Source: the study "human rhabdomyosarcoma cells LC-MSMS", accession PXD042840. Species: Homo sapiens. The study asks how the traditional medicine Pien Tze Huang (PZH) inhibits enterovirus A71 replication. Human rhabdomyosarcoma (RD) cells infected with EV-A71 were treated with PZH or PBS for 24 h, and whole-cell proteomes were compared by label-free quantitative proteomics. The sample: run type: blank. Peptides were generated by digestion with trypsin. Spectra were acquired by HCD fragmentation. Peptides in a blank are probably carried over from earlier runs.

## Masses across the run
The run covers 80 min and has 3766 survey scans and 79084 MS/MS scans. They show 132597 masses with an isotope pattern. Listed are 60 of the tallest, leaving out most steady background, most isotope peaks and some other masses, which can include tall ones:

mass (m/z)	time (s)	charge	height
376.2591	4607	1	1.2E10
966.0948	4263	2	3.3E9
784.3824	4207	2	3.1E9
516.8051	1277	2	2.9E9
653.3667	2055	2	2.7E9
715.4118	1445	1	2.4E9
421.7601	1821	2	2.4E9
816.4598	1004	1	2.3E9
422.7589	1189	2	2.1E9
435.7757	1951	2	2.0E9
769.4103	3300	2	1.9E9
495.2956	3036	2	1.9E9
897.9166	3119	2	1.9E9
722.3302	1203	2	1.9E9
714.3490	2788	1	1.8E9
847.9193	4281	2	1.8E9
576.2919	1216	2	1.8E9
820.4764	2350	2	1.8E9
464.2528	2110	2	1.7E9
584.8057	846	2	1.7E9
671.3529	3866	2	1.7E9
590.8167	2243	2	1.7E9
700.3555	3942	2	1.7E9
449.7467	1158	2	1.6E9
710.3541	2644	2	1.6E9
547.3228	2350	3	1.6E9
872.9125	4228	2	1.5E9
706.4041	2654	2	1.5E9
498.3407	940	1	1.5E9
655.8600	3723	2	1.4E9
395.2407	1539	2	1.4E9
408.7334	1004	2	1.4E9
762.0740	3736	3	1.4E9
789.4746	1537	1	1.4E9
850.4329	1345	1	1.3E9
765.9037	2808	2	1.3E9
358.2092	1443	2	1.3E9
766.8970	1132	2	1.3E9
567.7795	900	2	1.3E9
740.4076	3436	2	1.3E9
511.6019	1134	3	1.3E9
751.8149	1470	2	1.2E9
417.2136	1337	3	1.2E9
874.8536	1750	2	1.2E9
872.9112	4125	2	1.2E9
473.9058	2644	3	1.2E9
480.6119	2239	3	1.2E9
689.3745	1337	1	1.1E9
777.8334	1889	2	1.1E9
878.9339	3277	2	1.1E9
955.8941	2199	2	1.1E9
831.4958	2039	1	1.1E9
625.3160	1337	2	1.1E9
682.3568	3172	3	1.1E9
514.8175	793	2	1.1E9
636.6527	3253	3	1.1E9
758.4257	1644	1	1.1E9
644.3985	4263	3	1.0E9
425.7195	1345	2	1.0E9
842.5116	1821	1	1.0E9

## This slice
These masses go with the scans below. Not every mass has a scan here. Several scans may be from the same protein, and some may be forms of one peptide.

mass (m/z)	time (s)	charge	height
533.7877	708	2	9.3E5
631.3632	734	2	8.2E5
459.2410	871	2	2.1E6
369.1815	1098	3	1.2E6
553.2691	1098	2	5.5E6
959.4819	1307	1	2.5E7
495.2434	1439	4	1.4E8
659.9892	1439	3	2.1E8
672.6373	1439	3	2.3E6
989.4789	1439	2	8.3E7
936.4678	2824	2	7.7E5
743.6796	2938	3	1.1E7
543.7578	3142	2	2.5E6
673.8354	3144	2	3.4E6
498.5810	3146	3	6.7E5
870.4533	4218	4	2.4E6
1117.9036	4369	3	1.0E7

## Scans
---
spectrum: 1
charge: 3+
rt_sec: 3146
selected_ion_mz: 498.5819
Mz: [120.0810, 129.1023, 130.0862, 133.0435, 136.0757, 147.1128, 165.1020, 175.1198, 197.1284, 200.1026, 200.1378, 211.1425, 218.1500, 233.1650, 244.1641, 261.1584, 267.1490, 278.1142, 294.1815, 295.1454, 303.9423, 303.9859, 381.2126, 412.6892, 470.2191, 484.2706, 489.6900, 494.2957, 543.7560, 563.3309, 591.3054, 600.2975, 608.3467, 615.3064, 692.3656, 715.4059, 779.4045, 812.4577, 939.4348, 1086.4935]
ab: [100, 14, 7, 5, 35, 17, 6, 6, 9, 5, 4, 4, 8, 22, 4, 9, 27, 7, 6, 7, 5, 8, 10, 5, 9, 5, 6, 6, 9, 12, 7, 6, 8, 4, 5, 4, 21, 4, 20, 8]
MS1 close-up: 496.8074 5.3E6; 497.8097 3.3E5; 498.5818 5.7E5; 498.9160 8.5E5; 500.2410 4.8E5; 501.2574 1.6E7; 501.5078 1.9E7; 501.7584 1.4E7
Candidates, best first: {"FFLFC[Carbamidomethyl]SEYRPK": "99%"}
Source protein: High mobility group protein B1 (HMGB1, P09429) (or a close relative)
Ion assignments: imm. F 120.0810; y(1)-H2O 129.1023; y(1)-NH3 130.0862; imm. C(cam) 133.0435; imm. Y 136.0757; y(1) 147.1128; int(FL-CO) 233.1650; y(2) 244.1641; int(FL) 261.1584; a(2) 267.1490; b(2) 295.1454; y(7)^2 470.2191; y(8)^2 543.7560; y(4) 563.3309; y(9)^2 600.2975; y(5) 692.3656; y(6) 779.4045; y(7) 939.4348; y(8) 1086.4935

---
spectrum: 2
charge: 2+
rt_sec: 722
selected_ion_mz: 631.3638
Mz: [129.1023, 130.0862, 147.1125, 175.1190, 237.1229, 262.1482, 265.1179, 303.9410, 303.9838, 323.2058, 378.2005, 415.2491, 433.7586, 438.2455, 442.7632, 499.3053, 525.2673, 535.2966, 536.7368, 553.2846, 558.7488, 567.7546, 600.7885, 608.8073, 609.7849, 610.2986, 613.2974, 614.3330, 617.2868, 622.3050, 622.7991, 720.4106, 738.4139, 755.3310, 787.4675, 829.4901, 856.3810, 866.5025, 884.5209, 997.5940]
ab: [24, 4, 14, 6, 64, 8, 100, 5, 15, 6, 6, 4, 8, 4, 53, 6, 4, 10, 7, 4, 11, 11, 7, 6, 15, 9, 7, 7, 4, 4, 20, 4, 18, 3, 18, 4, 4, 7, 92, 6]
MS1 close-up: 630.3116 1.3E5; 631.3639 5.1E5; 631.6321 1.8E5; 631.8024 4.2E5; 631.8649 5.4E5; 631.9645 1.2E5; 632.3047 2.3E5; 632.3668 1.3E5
Candidates, best first: {"TYIPPKGETKK": "90%"}
Source protein: High mobility group protein B1 (HMGB1, P09429) (or a close relative)
Ion assignments: y(1)-H2O 129.1023; y(1)-NH3 130.0862; y(1) 147.1125; a(2) 237.1229; b(2) 265.1179; int(PPK) 323.2058; b(3) 378.2005; y(8)-H2O^2 433.7586; y(8)^2 442.7632; y(9)^2 499.3053; y(7) 787.4675; y(8)-H2O 866.5025; y(8) 884.5209; y(9) 997.5940

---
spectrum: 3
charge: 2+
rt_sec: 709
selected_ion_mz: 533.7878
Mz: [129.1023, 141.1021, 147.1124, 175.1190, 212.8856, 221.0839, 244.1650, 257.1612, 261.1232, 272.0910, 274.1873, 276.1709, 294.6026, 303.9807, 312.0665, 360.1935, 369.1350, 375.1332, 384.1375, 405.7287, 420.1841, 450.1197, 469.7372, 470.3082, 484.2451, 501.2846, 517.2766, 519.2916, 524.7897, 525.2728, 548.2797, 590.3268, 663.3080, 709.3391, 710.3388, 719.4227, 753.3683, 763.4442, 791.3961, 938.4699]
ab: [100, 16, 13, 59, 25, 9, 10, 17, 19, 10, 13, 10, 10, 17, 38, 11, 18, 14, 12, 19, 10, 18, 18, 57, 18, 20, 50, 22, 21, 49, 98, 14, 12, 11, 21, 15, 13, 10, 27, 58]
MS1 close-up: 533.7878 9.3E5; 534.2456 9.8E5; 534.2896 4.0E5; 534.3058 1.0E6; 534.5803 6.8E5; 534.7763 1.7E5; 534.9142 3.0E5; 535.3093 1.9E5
Candidates, best first: no peptide assigned

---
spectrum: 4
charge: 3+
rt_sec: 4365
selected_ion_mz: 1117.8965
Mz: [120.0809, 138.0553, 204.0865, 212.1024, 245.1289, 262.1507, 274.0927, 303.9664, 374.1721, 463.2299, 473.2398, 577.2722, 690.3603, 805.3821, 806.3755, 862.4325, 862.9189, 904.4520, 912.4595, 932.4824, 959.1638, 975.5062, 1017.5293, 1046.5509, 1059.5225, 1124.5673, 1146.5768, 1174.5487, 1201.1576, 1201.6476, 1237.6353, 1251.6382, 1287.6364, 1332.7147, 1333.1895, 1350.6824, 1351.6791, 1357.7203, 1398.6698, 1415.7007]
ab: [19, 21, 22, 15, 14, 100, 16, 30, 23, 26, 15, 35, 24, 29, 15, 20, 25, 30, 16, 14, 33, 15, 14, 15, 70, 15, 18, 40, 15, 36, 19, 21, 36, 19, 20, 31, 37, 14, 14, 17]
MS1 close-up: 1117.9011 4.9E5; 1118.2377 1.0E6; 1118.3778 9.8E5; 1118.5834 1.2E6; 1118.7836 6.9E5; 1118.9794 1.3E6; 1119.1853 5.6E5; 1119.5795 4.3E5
Candidates, best first: {"LTRPGSSYFN[Deamidated]LNPFEVLQIDPEVTDEEIK": "70%", "LTRPGSSYFNLN[Deamidated]PFEVLQIDPEVTDEEIK": "15%", "something unlisted": "15%"}
Same sequence; the site is what is uncertain.
Source protein: DnaJ homolog subfamily C member 8 (DNAJC8, O75937)
Ion assignments (first sequence): imm. F 120.0809; int(PFE) 374.1721; int(PFEV) 473.2398; b(8) 862.4325; b(15)^2 862.9189; b(16)^2 912.4595; y(9) 1059.5225; y(10) 1174.5487; b(11) 1237.6353; y(11) 1287.6364; b(12) 1351.6791; y(12)-NH3 1398.6698; y(12) 1415.7007

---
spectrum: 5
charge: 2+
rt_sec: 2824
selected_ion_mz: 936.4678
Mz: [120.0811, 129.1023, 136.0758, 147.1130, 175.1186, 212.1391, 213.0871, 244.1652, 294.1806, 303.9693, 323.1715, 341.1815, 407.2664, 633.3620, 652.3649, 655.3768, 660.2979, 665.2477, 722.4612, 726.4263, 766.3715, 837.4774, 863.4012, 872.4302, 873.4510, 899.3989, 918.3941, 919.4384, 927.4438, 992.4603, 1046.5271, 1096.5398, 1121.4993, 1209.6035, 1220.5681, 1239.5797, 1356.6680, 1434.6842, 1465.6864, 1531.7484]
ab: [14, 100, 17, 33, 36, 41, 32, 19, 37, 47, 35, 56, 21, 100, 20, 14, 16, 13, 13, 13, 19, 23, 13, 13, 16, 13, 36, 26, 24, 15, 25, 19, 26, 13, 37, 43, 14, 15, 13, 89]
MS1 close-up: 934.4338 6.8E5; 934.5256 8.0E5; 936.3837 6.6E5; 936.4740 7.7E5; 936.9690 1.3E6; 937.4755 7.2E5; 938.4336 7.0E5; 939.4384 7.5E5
Candidates, best first: {"[Delta:H(2)C(2)]-EGKPTIVEEDDPELFK": "85%", "something unlisted": "15%"}
Source protein: DnaJ homolog subfamily C member 8 (DNAJC8, O75937)
Ion assignments: imm. F 120.0811; y(1)-H2O 129.1023; y(1) 147.1130; b(2) 213.0871; y(2) 294.1806; b(3)-H2O 323.1715; b(3) 341.1815; y(3) 407.2664; y(5) 633.3620; b(6) 652.3649; b(12)-NH3^2 660.2979; y(13)^2 766.3715; y(7) 863.4012; y(8) 992.4603; y(9) 1121.4993; y(10) 1220.5681; b(11) 1239.5797; y(12) 1434.6842; b(13) 1465.6864; y(13) 1531.7484

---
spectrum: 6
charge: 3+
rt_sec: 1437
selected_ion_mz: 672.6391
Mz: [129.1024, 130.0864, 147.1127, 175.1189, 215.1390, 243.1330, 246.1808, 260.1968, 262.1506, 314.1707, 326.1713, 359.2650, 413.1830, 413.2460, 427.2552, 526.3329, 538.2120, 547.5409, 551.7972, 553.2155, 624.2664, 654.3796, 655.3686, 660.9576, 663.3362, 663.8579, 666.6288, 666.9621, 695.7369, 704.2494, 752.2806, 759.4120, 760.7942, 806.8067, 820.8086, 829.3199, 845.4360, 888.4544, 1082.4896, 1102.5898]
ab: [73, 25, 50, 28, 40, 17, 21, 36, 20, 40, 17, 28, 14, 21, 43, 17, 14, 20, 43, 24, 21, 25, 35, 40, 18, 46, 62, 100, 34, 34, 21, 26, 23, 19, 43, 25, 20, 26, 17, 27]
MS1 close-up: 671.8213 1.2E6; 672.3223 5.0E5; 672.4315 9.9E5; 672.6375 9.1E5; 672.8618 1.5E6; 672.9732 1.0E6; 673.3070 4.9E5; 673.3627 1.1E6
Candidates, best first: {"QQTQHAVEGDC[Carbamidomethyl]DIHVLK with a potassium ion in place of a proton (+37.956 Da) (unlocalised)": "40%", "something unlisted": "60%"}
Source protein: Alpha-2-HS-glycoprotein (AHSG, P12763, Bos taurus), a common contaminant, if the peptide is right
Ion assignments: y(1)-H2O 129.1024; y(1)-NH3 130.0864; y(1) 147.1127; y(2) 260.1968; y(3) 359.2650; p-H2O^3 666.6288; p-NH3^3 666.9621; b(12)-NH3^2 695.7369; b(12)^2 704.2494; b(13)-NH3^2 752.2806; b(13)^2 760.7942; b(14)-NH3^2 820.8086; b(14)^2 829.3199

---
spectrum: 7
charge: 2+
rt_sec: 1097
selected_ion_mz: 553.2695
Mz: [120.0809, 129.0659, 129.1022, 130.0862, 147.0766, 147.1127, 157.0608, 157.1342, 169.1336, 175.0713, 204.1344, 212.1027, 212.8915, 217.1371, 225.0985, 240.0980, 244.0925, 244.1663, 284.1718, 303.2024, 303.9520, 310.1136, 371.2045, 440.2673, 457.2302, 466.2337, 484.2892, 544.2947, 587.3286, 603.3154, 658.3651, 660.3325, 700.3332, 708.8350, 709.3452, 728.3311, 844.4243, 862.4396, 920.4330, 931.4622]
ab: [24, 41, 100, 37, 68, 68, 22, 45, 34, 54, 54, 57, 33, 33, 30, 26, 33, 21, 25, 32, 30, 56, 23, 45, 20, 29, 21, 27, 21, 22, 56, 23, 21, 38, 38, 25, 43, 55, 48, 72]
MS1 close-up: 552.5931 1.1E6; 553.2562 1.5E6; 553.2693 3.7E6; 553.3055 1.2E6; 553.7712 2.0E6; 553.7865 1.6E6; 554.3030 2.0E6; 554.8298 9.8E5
Candidates, best first: {"SSSGEAFHVGK": "99%"}
Source protein: Alpha-2-HS-glycoprotein (AHSG, P12763, Bos taurus), a common contaminant
Ion assignments: imm. F 120.0809; y(1)-H2O 129.1022; y(1)-NH3 130.0862; a(2) 147.0766; y(1) 147.1127; b(2)-H2O 157.0608; b(2) 175.0713; y(2) 204.1344; b(3)-H2O 244.0925; y(3) 303.2024; y(9)-H2O^2 457.2302; y(9)^2 466.2337; y(5) 587.3286; y(6) 658.3651; y(8) 844.4243; y(9) 931.4622

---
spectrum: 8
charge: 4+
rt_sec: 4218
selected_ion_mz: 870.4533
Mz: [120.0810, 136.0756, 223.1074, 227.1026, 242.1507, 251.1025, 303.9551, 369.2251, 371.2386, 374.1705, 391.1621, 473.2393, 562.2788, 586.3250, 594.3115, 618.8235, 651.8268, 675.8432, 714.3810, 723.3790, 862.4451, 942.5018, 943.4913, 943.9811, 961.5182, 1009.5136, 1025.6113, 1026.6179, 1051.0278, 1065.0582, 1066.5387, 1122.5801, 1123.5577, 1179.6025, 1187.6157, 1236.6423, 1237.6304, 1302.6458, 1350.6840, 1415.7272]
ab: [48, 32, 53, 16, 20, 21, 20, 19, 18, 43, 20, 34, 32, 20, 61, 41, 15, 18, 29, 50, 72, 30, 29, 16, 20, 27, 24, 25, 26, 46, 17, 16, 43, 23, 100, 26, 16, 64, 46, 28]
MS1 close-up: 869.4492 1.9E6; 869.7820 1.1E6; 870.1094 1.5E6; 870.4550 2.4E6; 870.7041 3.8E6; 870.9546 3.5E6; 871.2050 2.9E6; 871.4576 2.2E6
Candidates, best first: {"LTRPGSSYFNLNPFEVLQIDPEVTDEEIKK": "90%"}
Source protein: DnaJ homolog subfamily C member 8 (DNAJC8, O75937)
Ion assignments: imm. F 120.0810; imm. Y 136.0756; int(SY-CO) 223.1074; int(PE) 227.1026; int(LQ) 242.1507; int(SY) 251.1025; b(3) 371.2386; int(PFE) 374.1705; int(PFEV) 473.2393; b(10)^2 562.2788; int(PFEVL) 586.3250; y(10)^2 594.3115; b(11)^2 618.8235; y(11)^2 651.8268; b(12)^2 675.8432; int(PFEVLQ) 714.3810; b(8) 862.4451; y(8) 961.5182; b(9) 1009.5136; y(18)^2 1065.0582; y(29)^3 1122.5801; b(10) 1123.5577; y(10) 1187.6157; b(11) 1236.6423; y(11) 1302.6458; b(12) 1350.6840; y(12) 1415.7272

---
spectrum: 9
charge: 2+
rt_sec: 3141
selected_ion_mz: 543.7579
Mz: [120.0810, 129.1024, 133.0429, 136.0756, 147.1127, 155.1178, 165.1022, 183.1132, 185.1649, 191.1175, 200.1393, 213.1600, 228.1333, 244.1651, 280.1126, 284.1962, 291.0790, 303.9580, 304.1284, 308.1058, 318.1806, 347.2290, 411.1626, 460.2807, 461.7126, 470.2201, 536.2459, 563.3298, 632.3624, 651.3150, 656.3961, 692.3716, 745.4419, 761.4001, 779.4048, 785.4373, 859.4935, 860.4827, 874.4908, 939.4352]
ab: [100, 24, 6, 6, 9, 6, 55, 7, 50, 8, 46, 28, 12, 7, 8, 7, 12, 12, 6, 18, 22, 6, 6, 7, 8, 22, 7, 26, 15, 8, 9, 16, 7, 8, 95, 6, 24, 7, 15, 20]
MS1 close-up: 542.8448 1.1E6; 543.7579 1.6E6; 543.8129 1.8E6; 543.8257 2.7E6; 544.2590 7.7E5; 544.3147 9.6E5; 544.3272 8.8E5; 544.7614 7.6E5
Against scan 1, the neutral mass is about 407.22 Da lighter. Recurring here: that scan's y(1), y(2), y(4), y(5), y(6), y(7) and y(7)^2.
Candidates, best first: {"FC[Carbamidomethyl]SEYRPK": "99%"}
Source protein: High mobility group protein B1 (HMGB1, P09429) (or a close relative)
Ion assignments: imm. F 120.0810; y(1)-H2O 129.1024; imm. C(cam) 133.0429; imm. Y 136.0756; y(1) 147.1127; y(2) 244.1651; a(2) 280.1126; b(2) 308.1058; y(7)-NH3^2 461.7126; y(7)^2 470.2201; int(SEYR) 536.2459; y(4) 563.3298; y(5) 692.3716; y(6)-H2O 761.4001; y(6) 779.4048; y(7) 939.4352

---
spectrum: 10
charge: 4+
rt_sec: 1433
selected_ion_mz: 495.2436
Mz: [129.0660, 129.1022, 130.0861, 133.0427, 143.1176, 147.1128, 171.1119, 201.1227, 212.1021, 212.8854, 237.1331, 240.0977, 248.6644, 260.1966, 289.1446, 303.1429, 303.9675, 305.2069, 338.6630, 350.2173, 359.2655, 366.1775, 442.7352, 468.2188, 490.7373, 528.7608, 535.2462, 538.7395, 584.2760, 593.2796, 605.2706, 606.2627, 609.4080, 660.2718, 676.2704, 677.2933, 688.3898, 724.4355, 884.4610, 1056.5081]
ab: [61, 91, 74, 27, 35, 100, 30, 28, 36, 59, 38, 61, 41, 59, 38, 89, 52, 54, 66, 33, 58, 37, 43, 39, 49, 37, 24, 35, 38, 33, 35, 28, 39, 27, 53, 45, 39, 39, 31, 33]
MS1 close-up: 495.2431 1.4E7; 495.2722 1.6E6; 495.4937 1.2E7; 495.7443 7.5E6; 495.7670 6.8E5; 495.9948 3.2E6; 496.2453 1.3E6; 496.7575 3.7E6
Candidates, best first: {"QQTQHAVEGDC[Carbamidomethyl]DIHVLK": "99%"}
Source protein: Alpha-2-HS-glycoprotein (AHSG, P12763, Bos taurus), a common contaminant
Ion assignments: y(1)-H2O 129.1022; y(1)-NH3 130.0861; imm. C(cam) 133.0427; int(AV-CO) 143.1176; y(1) 147.1128; int(AV) 171.1119; int(HV) 237.1331; b(2)-NH3 240.0977; y(4)^2 248.6644; y(2) 260.1966; b(5)-H2O^2 303.1429; y(5)^2 305.2069; b(6)-H2O^2 338.6630; int(IHV) 350.2173; y(3) 359.2655; int(DIH) 366.1775; y(7)^2 442.7352; b(4)-H2O 468.2188; p-H2O^4 490.7373; y(9)^2 528.7608; b(10)-H2O^2 538.7395; y(10)-H2O^2 584.2760; y(10)^2 593.2796; b(5)-H2O 605.2706; b(5)-NH3 606.2627; y(5) 609.4080; b(12)-H2O^2 676.2704; b(6)-NH3 677.2933; y(6) 724.4355; y(7) 884.4610; y(9) 1056.5081

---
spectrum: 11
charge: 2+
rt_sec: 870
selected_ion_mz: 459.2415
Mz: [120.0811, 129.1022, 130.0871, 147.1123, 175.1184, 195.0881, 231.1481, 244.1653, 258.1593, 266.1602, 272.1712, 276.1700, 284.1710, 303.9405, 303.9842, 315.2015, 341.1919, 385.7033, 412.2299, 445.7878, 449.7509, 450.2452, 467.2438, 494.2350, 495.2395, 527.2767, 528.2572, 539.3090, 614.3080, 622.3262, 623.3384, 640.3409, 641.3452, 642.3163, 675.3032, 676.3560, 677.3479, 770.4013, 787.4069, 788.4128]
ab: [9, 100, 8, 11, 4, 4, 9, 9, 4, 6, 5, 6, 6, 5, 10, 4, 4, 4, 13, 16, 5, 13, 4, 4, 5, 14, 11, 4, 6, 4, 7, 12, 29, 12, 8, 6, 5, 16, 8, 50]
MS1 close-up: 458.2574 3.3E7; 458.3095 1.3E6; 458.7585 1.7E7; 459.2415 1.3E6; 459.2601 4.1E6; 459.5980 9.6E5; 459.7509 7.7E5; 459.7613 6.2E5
Candidates, best first: {"FKDPN[Deamidated]APK": "95%"}
Source protein: High mobility group protein B1 (HMGB1, P09429) (or a close relative)
Ion assignments: imm. F 120.0811; y(1)-H2O 129.1022; y(1)-NH3 130.0871; y(1) 147.1123; y(2) 244.1653; b(2)-H2O 258.1593; b(2) 276.1700; y(3) 315.2015; y(7)^2 385.7033; y(5) 527.2767; y(7) 770.4013

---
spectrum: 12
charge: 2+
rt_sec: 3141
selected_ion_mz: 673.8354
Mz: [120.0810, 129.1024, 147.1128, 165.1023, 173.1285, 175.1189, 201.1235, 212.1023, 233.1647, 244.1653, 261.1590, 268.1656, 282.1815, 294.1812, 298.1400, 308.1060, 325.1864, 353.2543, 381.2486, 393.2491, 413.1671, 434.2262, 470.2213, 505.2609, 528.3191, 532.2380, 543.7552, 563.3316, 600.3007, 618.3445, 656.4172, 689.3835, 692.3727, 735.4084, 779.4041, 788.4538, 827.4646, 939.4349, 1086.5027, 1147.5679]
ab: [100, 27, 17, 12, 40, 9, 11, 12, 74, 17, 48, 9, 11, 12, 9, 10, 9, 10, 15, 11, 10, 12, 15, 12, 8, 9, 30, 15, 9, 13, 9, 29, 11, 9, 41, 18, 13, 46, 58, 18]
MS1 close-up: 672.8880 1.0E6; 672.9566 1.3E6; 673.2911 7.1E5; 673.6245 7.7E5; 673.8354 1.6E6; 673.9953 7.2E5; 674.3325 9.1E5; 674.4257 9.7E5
Compared with scan 1, this peptide measures about 147.07 Da lighter. Recurring here: that scan's y(4), y(5), y(6), y(7), y(7)^2, y(8), y(8)^2 and y(9)^2.
Candidates, best first: {"FLFC[Carbamidomethyl]SEYRPK": "99%"}
Source protein: High mobility group protein B1 (HMGB1, P09429) (or a close relative)
Ion assignments: imm. F 120.0810; y(1)-H2O 129.1024; y(1) 147.1128; a(2) 233.1647; y(2) 244.1653; b(2) 261.1590; int(FC[Carbamidomethyl]) 308.1060; y(7)^2 470.2213; y(8)^2 543.7552; y(4) 563.3316; y(9)^2 600.3007; y(5) 692.3727; y(6) 779.4041; y(7) 939.4349; y(8) 1086.5027

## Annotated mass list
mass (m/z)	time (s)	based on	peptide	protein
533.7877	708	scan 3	unassigned	-
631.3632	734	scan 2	TYIPPKGETKK	HMGB1 (or a close relative)
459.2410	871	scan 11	FKDPN[Deamidated]APK	HMGB1 (or a close relative)
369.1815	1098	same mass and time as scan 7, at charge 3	SSSGEAFHVGK	AHSG of Bos taurus, a contaminant
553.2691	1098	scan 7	SSSGEAFHVGK	AHSG of Bos taurus, a contaminant
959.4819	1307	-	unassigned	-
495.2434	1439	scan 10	QQTQHAVEGDC[Carbamidomethyl]DIHVLK	AHSG of Bos taurus, a contaminant
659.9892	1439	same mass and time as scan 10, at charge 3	QQTQHAVEGDC[Carbamidomethyl]DIHVLK	AHSG of Bos taurus, a contaminant
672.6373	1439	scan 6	QQTQHAVEGDC[Carbamidomethyl]DIHVLK and a potassium ion in place of a proton (+37.956 Da), position not fixed by the fragments (only a guess)	AHSG of Bos taurus, a contaminant, if the peptide is right
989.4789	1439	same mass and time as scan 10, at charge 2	QQTQHAVEGDC[Carbamidomethyl]DIHVLK	AHSG of Bos taurus, a contaminant
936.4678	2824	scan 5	[Delta:H(2)C(2)]-EGKPTIVEEDDPELFK	DNAJC8
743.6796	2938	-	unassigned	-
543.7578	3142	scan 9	FC[Carbamidomethyl]SEYRPK	HMGB1 (or a close relative)
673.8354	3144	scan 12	FLFC[Carbamidomethyl]SEYRPK	HMGB1 (or a close relative)
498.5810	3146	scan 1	FFLFC[Carbamidomethyl]SEYRPK	HMGB1 (or a close relative)
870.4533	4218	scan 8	LTRPGSSYFNLNPFEVLQIDPEVTDEEIKK	DNAJC8
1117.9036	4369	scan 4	LTRPGSSYFN[Deamidated]LNPFEVLQIDPEVTDEEIK (site uncertain)	DNAJC8

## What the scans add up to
- Scans 1, 2, 9, 11 and 12: 5 peptides of High mobility group protein B1 (HMGB1, P09429). These scans cover residues 77-87, 89-96 and 102-112 of its 215 residues. Each could also come from a close relative.
- Scans 4, 5 and 8: 3 peptides of DnaJ homolog subfamily C member 8 (DNAJC8, O75937). These scans cover residues 46-75 and 144-159 of its 253 residues.
- Scans 7 and 10: 2 peptides of Alpha-2-HS-glycoprotein (AHSG, P12763, Bos taurus), a common contaminant. These scans cover residues 104-120 and 323-333 of its 359 residues. Scan 6 may belong here too.